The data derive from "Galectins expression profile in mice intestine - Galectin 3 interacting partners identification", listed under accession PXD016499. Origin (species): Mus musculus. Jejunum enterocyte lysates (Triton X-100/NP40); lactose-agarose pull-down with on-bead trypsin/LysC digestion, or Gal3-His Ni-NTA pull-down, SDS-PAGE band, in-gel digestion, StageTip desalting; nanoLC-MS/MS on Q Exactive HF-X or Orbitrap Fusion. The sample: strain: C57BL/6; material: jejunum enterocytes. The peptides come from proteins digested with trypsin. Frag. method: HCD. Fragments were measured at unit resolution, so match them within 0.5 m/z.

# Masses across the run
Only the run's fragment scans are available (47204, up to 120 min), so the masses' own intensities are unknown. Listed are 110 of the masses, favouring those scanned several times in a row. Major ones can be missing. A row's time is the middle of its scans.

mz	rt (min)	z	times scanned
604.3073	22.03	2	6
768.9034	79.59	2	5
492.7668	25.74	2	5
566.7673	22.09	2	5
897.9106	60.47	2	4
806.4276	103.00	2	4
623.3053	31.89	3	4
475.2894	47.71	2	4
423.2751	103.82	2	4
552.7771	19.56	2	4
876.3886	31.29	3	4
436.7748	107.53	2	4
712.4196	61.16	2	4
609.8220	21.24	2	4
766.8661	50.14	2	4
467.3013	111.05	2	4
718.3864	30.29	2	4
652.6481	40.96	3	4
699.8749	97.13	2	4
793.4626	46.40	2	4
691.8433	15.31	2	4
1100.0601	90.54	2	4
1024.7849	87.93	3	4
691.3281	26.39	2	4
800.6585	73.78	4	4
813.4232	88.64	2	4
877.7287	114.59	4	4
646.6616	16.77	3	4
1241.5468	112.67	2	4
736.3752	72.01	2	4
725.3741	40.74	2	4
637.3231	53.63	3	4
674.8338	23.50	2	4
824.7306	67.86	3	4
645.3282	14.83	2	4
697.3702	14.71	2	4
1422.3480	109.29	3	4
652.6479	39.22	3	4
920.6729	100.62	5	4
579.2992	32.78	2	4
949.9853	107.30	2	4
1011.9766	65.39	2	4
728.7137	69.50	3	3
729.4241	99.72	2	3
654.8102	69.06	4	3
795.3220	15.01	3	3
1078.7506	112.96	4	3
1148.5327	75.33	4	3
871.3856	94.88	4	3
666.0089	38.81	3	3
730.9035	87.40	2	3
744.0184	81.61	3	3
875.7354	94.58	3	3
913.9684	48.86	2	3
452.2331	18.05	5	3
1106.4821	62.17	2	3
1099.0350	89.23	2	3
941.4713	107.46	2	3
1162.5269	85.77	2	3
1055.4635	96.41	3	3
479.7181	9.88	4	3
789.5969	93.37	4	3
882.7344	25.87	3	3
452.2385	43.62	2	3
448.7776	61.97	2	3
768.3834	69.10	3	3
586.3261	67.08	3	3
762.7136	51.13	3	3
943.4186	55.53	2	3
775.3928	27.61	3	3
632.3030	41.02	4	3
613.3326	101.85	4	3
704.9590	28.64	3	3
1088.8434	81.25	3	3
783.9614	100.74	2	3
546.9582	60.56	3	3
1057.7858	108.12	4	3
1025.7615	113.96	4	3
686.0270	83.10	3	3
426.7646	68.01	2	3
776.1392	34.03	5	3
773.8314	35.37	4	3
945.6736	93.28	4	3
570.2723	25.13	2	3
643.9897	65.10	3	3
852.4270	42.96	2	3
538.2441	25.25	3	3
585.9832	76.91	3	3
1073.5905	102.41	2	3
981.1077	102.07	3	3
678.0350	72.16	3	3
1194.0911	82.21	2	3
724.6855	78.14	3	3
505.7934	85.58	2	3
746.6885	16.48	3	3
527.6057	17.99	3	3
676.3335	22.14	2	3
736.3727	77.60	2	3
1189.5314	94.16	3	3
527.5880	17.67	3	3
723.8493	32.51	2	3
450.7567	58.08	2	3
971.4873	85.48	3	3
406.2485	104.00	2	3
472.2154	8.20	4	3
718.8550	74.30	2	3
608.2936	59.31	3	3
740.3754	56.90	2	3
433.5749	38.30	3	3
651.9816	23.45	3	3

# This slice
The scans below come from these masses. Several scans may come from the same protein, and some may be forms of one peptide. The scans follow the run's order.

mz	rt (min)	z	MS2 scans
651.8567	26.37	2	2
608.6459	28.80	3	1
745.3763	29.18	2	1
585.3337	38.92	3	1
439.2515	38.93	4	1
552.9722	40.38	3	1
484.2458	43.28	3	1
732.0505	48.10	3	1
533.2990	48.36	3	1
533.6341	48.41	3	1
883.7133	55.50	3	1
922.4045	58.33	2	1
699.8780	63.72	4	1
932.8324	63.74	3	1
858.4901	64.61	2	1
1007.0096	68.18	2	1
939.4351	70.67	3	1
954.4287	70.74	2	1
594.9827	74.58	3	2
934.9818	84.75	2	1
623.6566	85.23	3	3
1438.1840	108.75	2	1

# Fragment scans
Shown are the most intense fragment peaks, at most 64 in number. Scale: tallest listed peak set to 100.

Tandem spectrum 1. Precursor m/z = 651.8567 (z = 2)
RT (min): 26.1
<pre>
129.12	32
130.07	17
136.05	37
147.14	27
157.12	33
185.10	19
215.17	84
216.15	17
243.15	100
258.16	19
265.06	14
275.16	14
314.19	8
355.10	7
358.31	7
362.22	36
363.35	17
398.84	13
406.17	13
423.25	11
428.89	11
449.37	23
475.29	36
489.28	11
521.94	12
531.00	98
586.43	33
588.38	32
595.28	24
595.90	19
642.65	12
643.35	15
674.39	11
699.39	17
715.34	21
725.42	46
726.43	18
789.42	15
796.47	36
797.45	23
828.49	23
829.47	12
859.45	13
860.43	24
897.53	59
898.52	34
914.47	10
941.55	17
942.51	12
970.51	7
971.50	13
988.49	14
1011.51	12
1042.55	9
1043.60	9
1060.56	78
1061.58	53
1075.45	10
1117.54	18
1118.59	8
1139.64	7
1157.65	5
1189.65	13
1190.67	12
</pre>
Best candidate: LEYTAHILSQK (99%)
Protein: Olfactomedin-4 (Olfm4, Q3UZZ4)
Peak annotations:
mz,ion
147.14,y1
275.16,y2
362.22,y3
475.29,y4
588.38,y5
725.42,y6
796.47,y7
398.84,y7²⁺
897.53,y8
449.37,y8²⁺
1060.56,y9
531.00,y9²⁺
1189.65,y10
595.28,y10²⁺
243.15,b2
406.17,b3
715.34,b6
358.31,b6²⁺
828.49,b7
941.55,b8
129.12,y1-H2O
258.16,y2-NH3
1042.55,y9-H2O
1043.60,y9-NH3
521.94,y9-H2O²⁺
489.28,b4-H2O
1139.64,b10-NH3
215.17,a2
136.05,immonium Y
726.43,y6 M+1
797.45,y7 M+1
829.47,b7 M+1
898.52,y8 M+1
942.51,b8 M+1
1061.58,y9 M+1

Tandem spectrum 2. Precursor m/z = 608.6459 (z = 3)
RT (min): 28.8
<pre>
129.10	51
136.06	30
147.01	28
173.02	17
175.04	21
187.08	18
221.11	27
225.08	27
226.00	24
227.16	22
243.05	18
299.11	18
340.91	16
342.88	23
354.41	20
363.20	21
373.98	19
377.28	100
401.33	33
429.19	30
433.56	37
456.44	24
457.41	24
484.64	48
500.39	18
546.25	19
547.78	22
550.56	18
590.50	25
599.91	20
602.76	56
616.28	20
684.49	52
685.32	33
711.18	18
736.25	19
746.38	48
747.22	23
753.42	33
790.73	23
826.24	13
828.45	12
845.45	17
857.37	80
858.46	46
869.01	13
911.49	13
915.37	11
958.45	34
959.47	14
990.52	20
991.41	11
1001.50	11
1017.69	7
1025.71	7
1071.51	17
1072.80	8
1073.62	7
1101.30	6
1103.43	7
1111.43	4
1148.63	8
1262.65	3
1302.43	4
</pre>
Best candidate: SSAKEIHLTPSTDFYK (99%)
Protein: Protein transport protein Sec24A (Sec24a, Q3U2P1)
Peak annotations:
mz,ion
147.01,y1
857.37,y7
429.19,y7²⁺
958.45,y8
1071.51,y9
869.01,y15²⁺
175.04,b2
616.28,b6
753.42,b7
377.28,b7²⁺
433.56,b8²⁺
684.49,b13²⁺
129.10,y1-H2O
484.64,b9²⁺ or y12³⁺
602.76,precursor-H2O³⁺
136.06,immonium Y
858.46,y7 M+1
959.47,y8 M+1

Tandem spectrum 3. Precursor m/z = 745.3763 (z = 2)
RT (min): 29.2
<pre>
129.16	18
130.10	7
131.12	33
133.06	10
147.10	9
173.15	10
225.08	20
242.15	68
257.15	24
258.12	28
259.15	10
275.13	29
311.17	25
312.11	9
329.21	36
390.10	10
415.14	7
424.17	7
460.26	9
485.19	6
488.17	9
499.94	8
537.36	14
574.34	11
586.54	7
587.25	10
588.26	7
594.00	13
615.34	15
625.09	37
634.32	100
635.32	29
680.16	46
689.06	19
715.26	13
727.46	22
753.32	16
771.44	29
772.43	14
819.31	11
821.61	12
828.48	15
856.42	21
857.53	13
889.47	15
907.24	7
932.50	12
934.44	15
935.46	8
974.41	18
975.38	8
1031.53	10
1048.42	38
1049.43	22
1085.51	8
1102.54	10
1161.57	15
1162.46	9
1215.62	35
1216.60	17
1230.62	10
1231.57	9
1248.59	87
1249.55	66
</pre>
Best candidate: IQSINYHPFDQK (99%)
Protein: Olfactomedin-4 (Olfm4, Q3UZZ4)
Peak annotations:
mz,ion
147.10,y1
275.13,y2
390.10,y3
537.36,y4
634.32,y5
771.44,y6
934.44,y7
1048.42,y8
1161.57,y9
1248.59,y10
625.09,y10²⁺
689.06,y11²⁺
242.15,b2
329.21,b3
856.42,b7
1215.62,b10
257.15,y2-H2O
258.12,y2-NH3
753.32,y6-H2O
1230.62,y10-H2O
225.08,b2-NH3
311.17,b3-H2O
424.17,b4-H2O
828.48,a7
635.32,y5 M+1
772.43,y6 M+1
857.53,b7 M+1
1049.43,y8 M+1
1162.46,y9 M+1
1216.60,b10 M+1
1249.55,y10 M+1

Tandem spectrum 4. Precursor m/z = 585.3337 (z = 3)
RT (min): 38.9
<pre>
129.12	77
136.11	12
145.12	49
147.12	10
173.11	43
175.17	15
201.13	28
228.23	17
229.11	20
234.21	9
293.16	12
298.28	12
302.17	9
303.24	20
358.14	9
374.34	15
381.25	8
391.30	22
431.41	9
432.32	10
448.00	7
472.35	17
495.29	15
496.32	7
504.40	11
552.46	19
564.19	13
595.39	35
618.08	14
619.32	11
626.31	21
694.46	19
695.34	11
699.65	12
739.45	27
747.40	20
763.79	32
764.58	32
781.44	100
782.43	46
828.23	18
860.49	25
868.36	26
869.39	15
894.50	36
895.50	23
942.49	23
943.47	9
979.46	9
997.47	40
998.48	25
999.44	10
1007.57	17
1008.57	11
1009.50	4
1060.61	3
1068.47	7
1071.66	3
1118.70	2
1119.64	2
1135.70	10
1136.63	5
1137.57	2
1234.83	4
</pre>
Best candidate: VKEYVQLISVYEKR (99%)
Protein: Olfactomedin-4 (Olfm4, Q3UZZ4)
Peak annotations:
mz,ion
175.17,y1
303.24,y2
432.32,y3
595.39,y4
298.28,y4²⁺
694.46,y5
781.44,y6
391.30,y6²⁺
894.50,y7
448.00,y7²⁺
1007.57,y8
504.40,y8²⁺
1135.70,y9
1234.83,y10
618.08,y10²⁺
699.65,y11²⁺
763.79,y12²⁺
828.23,y13²⁺
552.46,y13³⁺
228.23,b2
747.40,b6
374.34,b6²⁺
860.49,b7
1060.61,b9
495.29,y8-H2O²⁺
136.11,immonium Y
695.34,y5 M+1
782.43,y6 M+1
895.50,y7 M+1
1008.57,y8 M+1
1136.63,y9 M+1

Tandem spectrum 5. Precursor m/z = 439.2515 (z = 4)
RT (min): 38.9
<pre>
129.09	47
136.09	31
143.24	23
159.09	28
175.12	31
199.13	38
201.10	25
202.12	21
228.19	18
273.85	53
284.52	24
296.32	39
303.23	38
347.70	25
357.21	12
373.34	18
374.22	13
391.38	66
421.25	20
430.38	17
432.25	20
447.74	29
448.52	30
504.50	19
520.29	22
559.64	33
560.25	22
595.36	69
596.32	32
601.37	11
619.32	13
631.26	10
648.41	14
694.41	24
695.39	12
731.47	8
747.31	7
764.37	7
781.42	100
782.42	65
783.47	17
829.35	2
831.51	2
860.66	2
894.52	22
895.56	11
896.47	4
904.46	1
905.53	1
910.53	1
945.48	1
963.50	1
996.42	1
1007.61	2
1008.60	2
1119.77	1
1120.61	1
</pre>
The same neutral mass as scan 4, in a different charge state and at about the same time. The peaks in common include scan 4's y4, y5, y6, y6²⁺, y7, y7²⁺, y8 and y8²⁺.
Best candidate: VKEYVQLISVYEKR (99%)
Protein: Olfactomedin-4 (Olfm4, Q3UZZ4)
Peak annotations:
mz,ion
175.12,y1
303.23,y2
432.25,y3
595.36,y4
694.41,y5
347.70,y5²⁺
781.42,y6
391.38,y6²⁺
894.52,y7
447.74,y7²⁺
1007.61,y8
504.50,y8²⁺
228.19,b2
357.21,b3
520.29,b4
619.32,b5
747.31,b6
764.37,y6-NH3
601.37,b5-H2O
136.09,immonium Y
596.32,y4 M+1
695.39,y5 M+1
782.42,y6 M+1
895.56,y7 M+1
1008.60,y8 M+1

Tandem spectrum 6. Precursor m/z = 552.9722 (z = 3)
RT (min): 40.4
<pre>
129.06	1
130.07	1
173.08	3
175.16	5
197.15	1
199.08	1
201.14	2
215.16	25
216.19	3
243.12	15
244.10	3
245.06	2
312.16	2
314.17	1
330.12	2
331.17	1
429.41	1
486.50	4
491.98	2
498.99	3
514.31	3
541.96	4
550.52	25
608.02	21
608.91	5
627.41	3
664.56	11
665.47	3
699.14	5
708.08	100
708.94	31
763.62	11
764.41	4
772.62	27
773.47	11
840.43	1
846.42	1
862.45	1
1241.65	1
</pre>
Best candidate: LESLDQNNVLSIRR (99%)
Protein: Olfactomedin-4 (Olfm4, Q3UZZ4)
Peak annotations:
mz,ion
175.16,y1
486.50,y8²⁺
550.52,y9²⁺
608.02,y10²⁺
664.56,y11²⁺
708.08,y12²⁺
772.62,y13²⁺
243.12,b2
330.12,b3
514.31,y4-NH3
627.41,y5-NH3
763.62,y13-H2O²⁺
312.16,b3-H2O
215.16,a2

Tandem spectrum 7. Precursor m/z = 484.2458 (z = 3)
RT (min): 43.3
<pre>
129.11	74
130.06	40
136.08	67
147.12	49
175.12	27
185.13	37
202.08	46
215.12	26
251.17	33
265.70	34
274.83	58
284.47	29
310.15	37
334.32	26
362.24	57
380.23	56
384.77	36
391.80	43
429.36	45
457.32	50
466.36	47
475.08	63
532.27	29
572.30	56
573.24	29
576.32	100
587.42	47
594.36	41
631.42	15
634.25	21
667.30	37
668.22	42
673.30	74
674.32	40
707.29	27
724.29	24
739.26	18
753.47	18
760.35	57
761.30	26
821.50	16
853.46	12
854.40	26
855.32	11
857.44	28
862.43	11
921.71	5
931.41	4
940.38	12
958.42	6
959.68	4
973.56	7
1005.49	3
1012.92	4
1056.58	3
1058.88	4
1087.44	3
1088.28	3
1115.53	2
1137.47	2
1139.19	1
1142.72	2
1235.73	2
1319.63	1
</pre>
Compared with scan 2, this peptide measures about 373.20 Da lighter. Recurring here: scan 2's y1, y7, y7²⁺ and y8. Shifted by that mass: scan 2's b7 to 380.23 (b3 here).
Best candidate: EIHLTPSTDFYK (99%)
Protein: Protein transport protein Sec24A (Sec24a, Q3U2P1)
Peak annotations:
mz,ion
147.12,y1
310.15,y2
457.32,y3
572.30,y4
673.30,y5
760.35,y6
857.44,y7
429.36,y7²⁺
958.42,y8
380.23,b3
594.36,b5
129.11,y1-H2O
362.24,b3-H2O
576.32,b5-H2O
215.12,a2
136.08,immonium Y
674.32,y5 M+1
761.30,y6 M+1

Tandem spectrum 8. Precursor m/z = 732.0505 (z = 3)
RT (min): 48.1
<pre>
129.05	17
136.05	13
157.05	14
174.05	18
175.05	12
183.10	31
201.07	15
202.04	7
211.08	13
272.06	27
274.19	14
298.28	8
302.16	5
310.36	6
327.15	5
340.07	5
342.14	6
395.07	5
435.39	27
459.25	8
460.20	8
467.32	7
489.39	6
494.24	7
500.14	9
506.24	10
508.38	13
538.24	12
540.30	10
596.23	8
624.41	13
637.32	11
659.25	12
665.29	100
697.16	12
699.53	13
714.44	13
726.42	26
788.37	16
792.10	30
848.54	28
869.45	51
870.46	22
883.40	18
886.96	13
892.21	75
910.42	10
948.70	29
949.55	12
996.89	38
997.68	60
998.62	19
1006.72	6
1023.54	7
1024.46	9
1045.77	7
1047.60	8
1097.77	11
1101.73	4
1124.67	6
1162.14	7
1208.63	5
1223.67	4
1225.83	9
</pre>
Best candidate: NSPLSIEEVQVEPPKSGEVR (99%)
Protein: Alcohol dehydrogenase 6A (class V) (Adh6a, E9Q5Z6)
Peak annotations:
mz,ion
274.19,y2
460.20,y4
869.45,y8
435.39,y8²⁺
1225.83,y11
792.10,y14²⁺
848.54,y15²⁺
892.21,y16²⁺
948.70,y17²⁺
996.89,y18²⁺
665.29,y18³⁺
157.05,y1-H2O
1208.63,y11-NH3
395.07,b4-NH3
174.05,a2
540.30,b10-H2O²⁺ or y10-H2O²⁺
1097.77,y10 or b10
726.42,precursor-H2O³⁺

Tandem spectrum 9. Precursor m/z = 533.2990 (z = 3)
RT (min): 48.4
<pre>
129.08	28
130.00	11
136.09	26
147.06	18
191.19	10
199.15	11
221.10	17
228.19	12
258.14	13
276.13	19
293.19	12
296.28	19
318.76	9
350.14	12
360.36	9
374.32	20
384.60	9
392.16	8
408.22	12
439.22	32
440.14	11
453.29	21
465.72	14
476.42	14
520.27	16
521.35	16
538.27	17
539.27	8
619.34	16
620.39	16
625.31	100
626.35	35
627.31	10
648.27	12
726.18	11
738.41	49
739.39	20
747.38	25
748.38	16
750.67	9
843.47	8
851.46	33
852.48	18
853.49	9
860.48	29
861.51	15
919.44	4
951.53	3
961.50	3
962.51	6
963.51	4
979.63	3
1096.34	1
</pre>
Against scan 5, this peptide measures about 156.10 Da lighter. Shared peaks include scan 5's b2, b4, b5 and b6. Shifted by that mass: scan 5's y2 to 147.06 (y1 here), y3 to 276.13 (y2 here), y4 to 439.22 (y3 here), y5 to 538.27 (y4 here), y6 to 625.31 (y5 here).
Best candidate: VKEYVQLISVYEK (99%)
Protein: Olfactomedin-4 (Olfm4, Q3UZZ4)
Peak annotations:
mz,ion
147.06,y1
276.13,y2
439.22,y3
538.27,y4
625.31,y5
738.41,y6
851.46,y7
979.63,y8
228.19,b2
520.27,b4
619.34,b5
747.38,b6
374.32,b6²⁺
860.48,b7
129.08,y1-H2O
258.14,y2-H2O
961.50,y8-H2O
962.51,y8-NH3
843.47,b7-NH3
136.09,immonium Y
440.14,y3 M+1
539.27,y4 M+1
626.35,y5 M+1
739.39,y6 M+1
748.38,b6 M+1
852.48,y7 M+1
861.51,b7 M+1
963.51,y8-NH3 M+1

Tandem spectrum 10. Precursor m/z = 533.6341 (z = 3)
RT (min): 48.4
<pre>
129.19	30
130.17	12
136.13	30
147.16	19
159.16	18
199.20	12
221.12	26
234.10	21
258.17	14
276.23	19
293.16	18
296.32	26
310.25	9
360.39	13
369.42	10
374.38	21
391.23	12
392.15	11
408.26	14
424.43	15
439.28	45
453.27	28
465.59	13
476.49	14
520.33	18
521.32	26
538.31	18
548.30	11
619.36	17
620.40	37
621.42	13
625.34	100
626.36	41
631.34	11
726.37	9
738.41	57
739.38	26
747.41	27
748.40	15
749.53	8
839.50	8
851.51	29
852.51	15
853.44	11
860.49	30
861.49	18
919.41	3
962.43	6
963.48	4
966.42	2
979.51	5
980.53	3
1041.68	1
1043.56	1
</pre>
Best candidate: VKEYVQLISVYEK via the M+1 peak (99%)
Protein: Olfactomedin-4 (Olfm4, Q3UZZ4)
Peak annotations:
mz,ion
147.16,y1
276.23,y2
439.28,y3
538.31,y4
625.34,y5
738.41,y6
851.51,y7
979.51,y8
520.33,b4
619.36,b5
310.25,b5²⁺
747.41,b6
374.38,b6²⁺
860.49,b7
726.37,b12²⁺
129.19,y1-H2O
258.17,y2-H2O
521.32,y4-NH3
962.43,y8-NH3
1043.56,b9-NH3
136.13,immonium Y
626.36,y5 M+1
739.38,y6 M+1
748.40,b6 M+1
852.51,y7 M+1
861.49,b7 M+1
963.48,y8-NH3 M+1
980.53,y8 M+1

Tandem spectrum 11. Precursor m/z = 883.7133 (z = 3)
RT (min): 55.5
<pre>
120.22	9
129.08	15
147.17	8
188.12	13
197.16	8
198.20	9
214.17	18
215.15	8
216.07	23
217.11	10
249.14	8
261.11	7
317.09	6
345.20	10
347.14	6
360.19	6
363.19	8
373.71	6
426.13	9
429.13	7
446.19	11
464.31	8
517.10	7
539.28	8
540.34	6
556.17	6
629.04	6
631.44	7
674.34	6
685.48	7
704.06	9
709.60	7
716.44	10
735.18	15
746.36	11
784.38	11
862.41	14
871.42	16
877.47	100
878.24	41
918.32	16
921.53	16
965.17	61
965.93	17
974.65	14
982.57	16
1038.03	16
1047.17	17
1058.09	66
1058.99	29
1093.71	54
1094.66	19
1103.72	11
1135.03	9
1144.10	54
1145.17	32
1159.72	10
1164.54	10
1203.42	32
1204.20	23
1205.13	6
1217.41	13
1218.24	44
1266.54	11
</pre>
Best candidate: NTFTAWSEEDSDYEIDDRDVNK (99%)
Protein: La-related protein 1 (Larp1, Q6ZQ58)
Peak annotations:
mz,ion
147.17,y1
261.11,y2
360.19,y3
631.44,y5
746.36,y6
373.71,y6²⁺
974.65,y8
1103.72,y9
1266.54,y10
735.18,y12²⁺
921.53,y15²⁺
965.17,y16²⁺
1058.09,y17²⁺
1093.71,y18²⁺
1144.10,y19²⁺
1217.41,y20²⁺
216.07,b2
363.19,b3
464.31,b4
129.08,y1-H2O
1135.03,y19-H2O²⁺
198.20,b2-H2O
345.20,b3-H2O
446.19,b4-H2O
517.10,b5-H2O
1164.54,b10-NH3
188.12,a2
120.22,immonium F

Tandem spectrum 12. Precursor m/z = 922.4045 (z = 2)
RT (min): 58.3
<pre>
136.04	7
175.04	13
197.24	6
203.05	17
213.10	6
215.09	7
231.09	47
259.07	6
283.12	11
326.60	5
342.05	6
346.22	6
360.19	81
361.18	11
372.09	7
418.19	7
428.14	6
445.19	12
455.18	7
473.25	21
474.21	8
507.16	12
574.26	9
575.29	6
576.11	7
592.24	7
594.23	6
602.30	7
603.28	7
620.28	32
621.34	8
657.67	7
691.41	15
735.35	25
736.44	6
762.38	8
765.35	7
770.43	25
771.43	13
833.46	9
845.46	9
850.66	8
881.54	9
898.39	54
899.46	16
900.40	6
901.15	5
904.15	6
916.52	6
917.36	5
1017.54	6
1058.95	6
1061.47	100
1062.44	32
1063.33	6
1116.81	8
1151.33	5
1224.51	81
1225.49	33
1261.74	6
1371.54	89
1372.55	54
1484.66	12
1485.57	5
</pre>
Best candidate: TEEIFYYYDTNTER (99%)
Protein: Olfactomedin-4 (Olfm4, Q3UZZ4)
Peak annotations:
mz,ion
175.04,y1
735.35,y6
898.39,y7
1061.47,y8
1224.51,y9
1371.54,y10
1484.66,y11
231.09,b2
360.19,b3
473.25,b4
213.10,b2-H2O
342.05,b3-H2O
455.18,b4-H2O
765.35,b6-H2O
203.05,a2
445.19,a4
592.24,a5
620.28,y5 or b5
136.04,immonium Y
361.18,b3 M+1
474.21,b4 M+1
736.44,y6 M+1
899.46,y7 M+1
1062.44,y8 M+1
1225.49,y9 M+1
1372.55,y10 M+1
1485.57,y11 M+1

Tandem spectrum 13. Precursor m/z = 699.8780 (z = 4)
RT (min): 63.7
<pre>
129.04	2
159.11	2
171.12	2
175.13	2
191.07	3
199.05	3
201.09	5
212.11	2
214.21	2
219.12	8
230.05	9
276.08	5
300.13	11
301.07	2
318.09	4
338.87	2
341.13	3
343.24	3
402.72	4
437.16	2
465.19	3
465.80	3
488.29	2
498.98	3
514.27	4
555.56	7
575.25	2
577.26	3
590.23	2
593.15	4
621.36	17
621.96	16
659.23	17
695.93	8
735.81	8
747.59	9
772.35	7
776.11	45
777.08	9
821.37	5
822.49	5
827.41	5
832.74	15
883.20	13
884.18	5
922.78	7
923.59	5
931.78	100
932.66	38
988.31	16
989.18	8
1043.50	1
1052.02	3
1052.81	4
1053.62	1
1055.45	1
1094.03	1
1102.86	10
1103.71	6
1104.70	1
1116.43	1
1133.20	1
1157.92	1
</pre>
Best candidate: MSVFQTQLPTLGVGALKPREEPNQR (99%)
Protein: Protein transport protein Sec24A (Sec24a, Q3U2P1)
Peak annotations:
mz,ion
175.13,y1
514.27,y4
772.35,y6
577.26,y9²⁺
747.59,y13²⁺
776.11,y14²⁺
832.74,y15²⁺
883.20,y16²⁺
931.78,y17²⁺
621.36,y17³⁺
988.31,y18²⁺
659.23,y18³⁺
1052.02,y19²⁺
1102.86,y20²⁺
219.12,b2
318.09,b3
465.19,b4
593.15,b5
201.09,b2-H2O
300.13,b3-H2O
191.07,a2

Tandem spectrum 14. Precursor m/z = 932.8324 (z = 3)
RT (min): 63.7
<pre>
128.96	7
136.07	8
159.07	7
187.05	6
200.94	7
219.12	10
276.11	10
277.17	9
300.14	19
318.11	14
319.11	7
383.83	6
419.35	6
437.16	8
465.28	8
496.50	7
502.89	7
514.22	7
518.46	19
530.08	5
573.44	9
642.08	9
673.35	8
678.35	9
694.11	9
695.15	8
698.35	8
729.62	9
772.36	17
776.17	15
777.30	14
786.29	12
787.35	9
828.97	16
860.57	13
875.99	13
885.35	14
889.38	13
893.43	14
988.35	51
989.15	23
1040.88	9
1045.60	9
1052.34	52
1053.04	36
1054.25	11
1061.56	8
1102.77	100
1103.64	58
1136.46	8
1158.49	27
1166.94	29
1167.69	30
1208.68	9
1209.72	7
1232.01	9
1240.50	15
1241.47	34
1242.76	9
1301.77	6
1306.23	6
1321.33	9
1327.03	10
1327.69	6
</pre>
Same neutral mass as scan 13, in a different charge state and at about the same time. Shared peaks include scan 13's b3, b4, y4, y6, y14²⁺, y18²⁺, y19²⁺ and y20²⁺.
Best candidate: MSVFQTQLPTLGVGALKPREEPNQR (90%)
Protein: Protein transport protein Sec24A (Sec24a, Q3U2P1)
Peak annotations:
mz,ion
514.22,y4
772.36,y6
698.35,y12²⁺
776.17,y14²⁺
988.35,y18²⁺
1052.34,y19²⁺
1102.77,y20²⁺
1166.94,y21²⁺
1240.50,y22²⁺
889.38,y24³⁺
219.12,b2
318.11,b3
465.28,b4
200.94,b2-H2O
300.14,b3-H2O
437.16,a4

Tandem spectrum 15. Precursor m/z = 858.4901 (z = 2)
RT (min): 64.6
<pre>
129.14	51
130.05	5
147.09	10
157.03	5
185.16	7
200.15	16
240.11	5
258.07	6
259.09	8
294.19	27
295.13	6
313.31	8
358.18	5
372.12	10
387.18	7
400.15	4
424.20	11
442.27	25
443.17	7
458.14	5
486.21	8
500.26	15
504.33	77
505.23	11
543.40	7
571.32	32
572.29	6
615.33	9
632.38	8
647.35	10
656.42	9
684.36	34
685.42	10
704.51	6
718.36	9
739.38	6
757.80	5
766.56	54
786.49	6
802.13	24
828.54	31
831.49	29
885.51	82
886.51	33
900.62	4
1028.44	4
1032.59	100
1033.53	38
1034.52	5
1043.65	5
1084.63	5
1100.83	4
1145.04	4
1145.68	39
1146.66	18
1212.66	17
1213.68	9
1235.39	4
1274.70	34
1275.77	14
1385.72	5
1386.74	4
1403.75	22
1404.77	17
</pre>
Best candidate: IAKEEIFGPVQPLFK (99%)
Protein: Aldehyde dehydrogenase X, mitochondrial (Aldh1b1, Q9CZS1)
Peak annotations:
mz,ion
147.09,y1
294.19,y2
504.33,y4
632.38,y5
828.54,y7
885.51,y8
1032.59,y9
1145.68,y10
1274.70,y11
1403.75,y12
766.56,y13²⁺
802.13,y14²⁺
185.16,b2
313.31,b3
442.27,b4
571.32,b5
684.36,b6
831.49,b7
1084.63,b10
1212.66,b11
129.14,y1-H2O
615.33,y5-NH3
1385.72,y12-H2O
424.20,b4-H2O
157.03,a2
543.40,a5
656.42,a6
443.17,b4 M+1
505.23,y4 M+1
572.29,b5 M+1
685.42,b6 M+1
886.51,y8 M+1
1033.53,y9 M+1
1146.66,y10 M+1
1213.68,b11 M+1
1275.77,y11 M+1

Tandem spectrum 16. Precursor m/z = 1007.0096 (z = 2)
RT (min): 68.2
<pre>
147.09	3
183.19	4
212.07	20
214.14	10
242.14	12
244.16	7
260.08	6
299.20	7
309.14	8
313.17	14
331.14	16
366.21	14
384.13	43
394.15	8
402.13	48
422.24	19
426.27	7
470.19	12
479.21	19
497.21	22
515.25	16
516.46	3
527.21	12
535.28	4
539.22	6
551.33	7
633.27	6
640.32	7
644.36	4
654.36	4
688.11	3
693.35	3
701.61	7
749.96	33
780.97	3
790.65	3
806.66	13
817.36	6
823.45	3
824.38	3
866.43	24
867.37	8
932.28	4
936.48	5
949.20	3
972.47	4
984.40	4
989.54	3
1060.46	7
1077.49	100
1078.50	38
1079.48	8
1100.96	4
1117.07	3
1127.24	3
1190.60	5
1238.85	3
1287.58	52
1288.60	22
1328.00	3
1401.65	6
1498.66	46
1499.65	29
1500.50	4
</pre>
Best candidate: STAAALPNPIPNPEICYNK (90%)
Protein: Aldehyde dehydrogenase X, mitochondrial (Aldh1b1, Q9CZS1)
Peak annotations:
mz,ion
147.09,y1
527.21,y4
640.32,y5
866.43,y7
1077.49,y9
539.22,y9²⁺
1190.60,y10
1287.58,y11
644.36,y11²⁺
1401.65,y12
1498.66,y13
749.96,y13²⁺
806.66,y14²⁺
260.08,b3
331.14,b4
402.13,b5
515.25,b6
823.45,b9
936.48,b10
244.16,y2-NH3
1060.46,y9-NH3
242.14,b3-H2O
313.17,b4-H2O
384.13,b5-H2O
497.21,b6-H2O
867.37,y7 M+1
1078.50,y9 M+1
1288.60,y11 M+1
1499.65,y13 M+1

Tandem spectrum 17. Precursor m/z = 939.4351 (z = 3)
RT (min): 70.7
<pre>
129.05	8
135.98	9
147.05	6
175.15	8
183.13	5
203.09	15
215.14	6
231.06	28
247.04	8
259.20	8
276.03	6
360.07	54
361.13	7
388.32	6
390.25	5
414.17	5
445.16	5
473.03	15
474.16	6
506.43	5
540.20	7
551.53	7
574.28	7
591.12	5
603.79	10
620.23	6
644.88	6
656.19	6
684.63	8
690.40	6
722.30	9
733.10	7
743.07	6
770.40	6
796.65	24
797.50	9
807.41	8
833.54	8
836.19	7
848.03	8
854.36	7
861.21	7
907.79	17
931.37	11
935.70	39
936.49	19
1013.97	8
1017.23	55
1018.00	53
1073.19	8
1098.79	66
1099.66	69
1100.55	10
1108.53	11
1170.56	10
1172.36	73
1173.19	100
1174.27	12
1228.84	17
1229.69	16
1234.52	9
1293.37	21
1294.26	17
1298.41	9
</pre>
Best candidate: TEEIFYYYDTNTEREGNLGITMR via the M+1 peak (95%)
Protein: Olfactomedin-4 (Olfm4, Q3UZZ4)
Peak annotations:
mz,ion
175.15,y1
690.40,y6
861.21,y8
796.65,y14²⁺
935.70,y16²⁺
1017.23,y17²⁺
1098.79,y18²⁺
1172.36,y19²⁺
1228.84,y20²⁺
1293.37,y21²⁺
231.06,b2
360.07,b3
473.03,b4
620.23,b5
203.09,a2
445.16,a4
135.98,immonium Y
361.13,b3 M+1
474.16,b4 M+1

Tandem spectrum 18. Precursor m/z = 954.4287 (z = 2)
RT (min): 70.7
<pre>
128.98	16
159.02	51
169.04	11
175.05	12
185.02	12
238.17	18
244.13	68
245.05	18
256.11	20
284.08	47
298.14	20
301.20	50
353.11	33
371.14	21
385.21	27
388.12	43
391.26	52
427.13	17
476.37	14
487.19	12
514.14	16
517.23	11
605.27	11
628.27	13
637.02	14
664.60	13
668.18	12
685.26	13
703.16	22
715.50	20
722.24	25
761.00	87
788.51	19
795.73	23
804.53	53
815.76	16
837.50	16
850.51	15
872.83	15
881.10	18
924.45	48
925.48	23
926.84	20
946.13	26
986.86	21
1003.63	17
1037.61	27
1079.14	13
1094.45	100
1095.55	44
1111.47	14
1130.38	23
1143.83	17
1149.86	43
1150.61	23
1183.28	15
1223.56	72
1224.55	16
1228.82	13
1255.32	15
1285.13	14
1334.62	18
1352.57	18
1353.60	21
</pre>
Best candidate: WNSPAEEGLSDCEVFPK (90%)
Protein: Heat shock 70 kDa protein 4 (Hspa4, Q61316)
Peak annotations:
mz,ion
244.13,y2
391.26,y3
722.24,y6
837.50,y7
924.45,y8
1037.61,y9
1094.45,y10
1223.56,y11
1352.57,y12
761.00,y14²⁺
804.53,y15²⁺
301.20,b2
388.12,b3
685.26,b6
1334.62,y12-H2O
284.08,b2-NH3
371.14,b3-NH3
668.18,b6-NH3
925.48,y8 M+1
1095.55,y10 M+1
1224.55,y11 M+1

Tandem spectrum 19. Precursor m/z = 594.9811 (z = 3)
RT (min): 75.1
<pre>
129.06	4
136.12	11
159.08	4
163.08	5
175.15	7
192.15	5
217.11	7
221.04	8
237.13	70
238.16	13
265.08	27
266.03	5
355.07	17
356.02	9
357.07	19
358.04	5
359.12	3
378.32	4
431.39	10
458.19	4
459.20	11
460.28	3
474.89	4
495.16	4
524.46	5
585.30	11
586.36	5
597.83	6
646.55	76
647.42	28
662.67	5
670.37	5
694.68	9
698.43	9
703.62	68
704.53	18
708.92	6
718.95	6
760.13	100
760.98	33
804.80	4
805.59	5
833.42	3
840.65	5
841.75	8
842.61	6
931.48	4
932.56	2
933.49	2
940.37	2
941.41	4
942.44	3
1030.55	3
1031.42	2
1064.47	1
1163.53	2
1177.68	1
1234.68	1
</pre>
Best candidate: TYINPFVNFLDQRR (99%)
Protein: Protein transport protein Sec24A (Sec24a, Q3U2P1)
Peak annotations:
mz,ion
175.15,y1
459.20,y3
474.89,y7²⁺
524.46,y8²⁺
597.83,y9²⁺
646.55,y10²⁺
431.39,y10³⁺
703.62,y11²⁺
760.13,y12²⁺
841.75,y13²⁺
265.08,b2
378.32,b3
804.80,b13²⁺
670.37,y5-NH3
1030.55,y8-NH3
237.13,a2
694.68,y11-H2O²⁺ or y11-NH3²⁺
136.12,immonium Y
460.28,y3 M+1
1031.42,y8-NH3 M+1

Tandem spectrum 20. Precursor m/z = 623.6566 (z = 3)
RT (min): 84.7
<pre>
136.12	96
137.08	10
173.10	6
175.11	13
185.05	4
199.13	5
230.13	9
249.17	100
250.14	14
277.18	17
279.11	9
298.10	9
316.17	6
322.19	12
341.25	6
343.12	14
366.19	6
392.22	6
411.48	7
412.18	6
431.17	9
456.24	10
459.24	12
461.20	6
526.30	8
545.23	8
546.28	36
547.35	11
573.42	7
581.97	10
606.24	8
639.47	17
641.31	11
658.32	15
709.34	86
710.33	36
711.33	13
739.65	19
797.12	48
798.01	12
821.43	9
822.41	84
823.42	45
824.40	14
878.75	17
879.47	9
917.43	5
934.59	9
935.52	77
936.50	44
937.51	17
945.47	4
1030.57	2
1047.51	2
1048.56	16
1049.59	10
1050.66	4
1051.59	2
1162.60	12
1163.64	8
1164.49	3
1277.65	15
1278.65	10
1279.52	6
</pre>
Best candidate: LYDSLDNLLIYSHFR (99%)
Protein: Olfactomedin-4 (Olfm4, Q3UZZ4)
Peak annotations:
mz,ion
175.11,y1
322.19,y2
459.24,y3
230.13,y3²⁺
546.28,y4
709.34,y5
822.41,y6
412.18,y6²⁺
935.52,y7
1048.56,y8
1162.60,y9
581.97,y9²⁺
1277.65,y10
639.47,y10²⁺
739.65,y12²⁺
797.12,y13²⁺
878.75,y14²⁺
277.18,b2
392.22,b3
821.43,b7
934.59,b8
1047.51,b9
461.20,b4-H2O
249.17,a2
136.12,immonium Y
547.35,y4 M+1
710.33,y5 M+1
823.42,y6 M+1
936.50,y7 M+1
1049.59,y8 M+1
1163.64,y9 M+1
1278.65,y10 M+1

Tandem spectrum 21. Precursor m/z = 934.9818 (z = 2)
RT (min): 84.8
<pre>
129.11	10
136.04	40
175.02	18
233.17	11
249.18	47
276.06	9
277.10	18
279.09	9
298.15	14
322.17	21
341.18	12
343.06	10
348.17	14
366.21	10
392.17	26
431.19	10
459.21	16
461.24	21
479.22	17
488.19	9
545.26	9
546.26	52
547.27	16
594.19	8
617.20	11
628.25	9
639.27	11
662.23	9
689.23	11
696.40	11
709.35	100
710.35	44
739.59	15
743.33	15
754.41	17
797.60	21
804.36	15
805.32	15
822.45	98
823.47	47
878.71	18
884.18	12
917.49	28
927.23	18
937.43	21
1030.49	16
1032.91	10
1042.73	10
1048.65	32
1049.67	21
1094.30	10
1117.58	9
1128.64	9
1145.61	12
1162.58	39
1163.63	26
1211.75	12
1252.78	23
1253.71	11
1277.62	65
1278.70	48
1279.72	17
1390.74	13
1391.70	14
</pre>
Same neutral mass as scan 20, in a different charge state and at about the same time. Recurring here: scan 20's y5, y6, y8, y9, y10, y10²⁺, y12²⁺ and y14²⁺.
Best candidate: LYDSLDNLLIYSHFR (99%)
Protein: Olfactomedin-4 (Olfm4, Q3UZZ4)
Peak annotations:
mz,ion
175.02,y1
322.17,y2
459.21,y3
546.26,y4
709.35,y5
822.45,y6
1048.65,y8
1162.58,y9
1277.62,y10
639.27,y10²⁺
1390.74,y11
739.59,y12²⁺
878.71,y14²⁺
277.10,b2
392.17,b3
479.22,b4
1145.61,y9-NH3
461.24,b4-H2O
689.23,b6-H2O
1030.49,b9-NH3
249.18,a2
804.36,b7-NH3 or y6-H2O
917.49,y7-H2O or b8-NH3
136.04,immonium Y
547.27,y4 M+1
710.35,y5 M+1
823.47,y6 M+1
1049.67,y8 M+1
1163.63,y9 M+1
1278.70,y10 M+1
1391.70,y11 M+1

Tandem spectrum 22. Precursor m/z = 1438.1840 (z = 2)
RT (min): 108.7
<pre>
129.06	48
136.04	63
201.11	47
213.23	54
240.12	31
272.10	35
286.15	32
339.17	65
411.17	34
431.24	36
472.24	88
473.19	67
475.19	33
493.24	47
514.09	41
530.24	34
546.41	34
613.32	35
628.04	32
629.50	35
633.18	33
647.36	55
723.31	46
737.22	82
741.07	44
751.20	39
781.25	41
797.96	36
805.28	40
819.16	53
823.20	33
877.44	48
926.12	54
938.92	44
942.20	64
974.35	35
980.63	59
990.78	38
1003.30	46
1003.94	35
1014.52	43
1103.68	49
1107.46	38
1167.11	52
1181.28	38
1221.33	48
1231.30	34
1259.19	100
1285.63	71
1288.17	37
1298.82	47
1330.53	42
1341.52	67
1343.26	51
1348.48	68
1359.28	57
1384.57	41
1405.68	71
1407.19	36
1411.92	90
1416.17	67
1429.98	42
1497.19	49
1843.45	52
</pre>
Best candidate: unidentified

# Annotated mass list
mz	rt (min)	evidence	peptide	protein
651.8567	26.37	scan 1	LEYTAHILSQK	Olfm4
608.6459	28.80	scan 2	SSAKEIHLTPSTDFYK	Sec24a
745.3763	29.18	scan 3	IQSINYHPFDQK	Olfm4
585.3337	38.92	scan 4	VKEYVQLISVYEKR	Olfm4
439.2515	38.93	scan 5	VKEYVQLISVYEKR	Olfm4
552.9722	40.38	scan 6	LESLDQNNVLSIRR	Olfm4
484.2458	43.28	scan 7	EIHLTPSTDFYK	Sec24a
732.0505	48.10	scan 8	NSPLSIEEVQVEPPKSGEVR	Adh6a
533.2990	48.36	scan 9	VKEYVQLISVYEK	Olfm4
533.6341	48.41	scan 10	VKEYVQLISVYEK via the M+1 peak	Olfm4
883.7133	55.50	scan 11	NTFTAWSEEDSDYEIDDRDVNK	Larp1
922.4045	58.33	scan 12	TEEIFYYYDTNTER	Olfm4
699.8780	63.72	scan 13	MSVFQTQLPTLGVGALKPREEPNQR	Sec24a
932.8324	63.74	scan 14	MSVFQTQLPTLGVGALKPREEPNQR	Sec24a
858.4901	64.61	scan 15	IAKEEIFGPVQPLFK	Aldh1b1
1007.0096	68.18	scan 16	STAAALPNPIPNPEICYNK	Aldh1b1
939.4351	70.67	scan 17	TEEIFYYYDTNTEREGNLGITMR via the M+1 peak	Olfm4
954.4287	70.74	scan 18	WNSPAEEGLSDCEVFPK	Hspa4
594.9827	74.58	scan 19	TYINPFVNFLDQRR	Sec24a
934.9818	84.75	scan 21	LYDSLDNLLIYSHFR	Olfm4
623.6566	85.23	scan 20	LYDSLDNLLIYSHFR	Olfm4
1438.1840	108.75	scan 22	unknown	-

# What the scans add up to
- Scans 1, 3, 4, 5, 6, 9, 10, 12, 17, 20 and 21: 8 peptides of Olfactomedin-4 (Olfm4, Q3UZZ4). These scans cover residues 94-104, 112-125, 193-206, 297-311, 442-464 and 470-481 of its 505 residues.
- Scans 2, 7, 13, 14 and 19: 4 peptides of Protein transport protein Sec24A (Sec24a, Q3U2P1). These scans cover residues 433-446 and 631-671 of its 1090 residues.
- Scans 15 and 16: 2 peptides of Aldehyde dehydrogenase X, mitochondrial (Aldh1b1, Q9CZS1). These scans cover residues 22-40 and 414-428 of its 519 residues.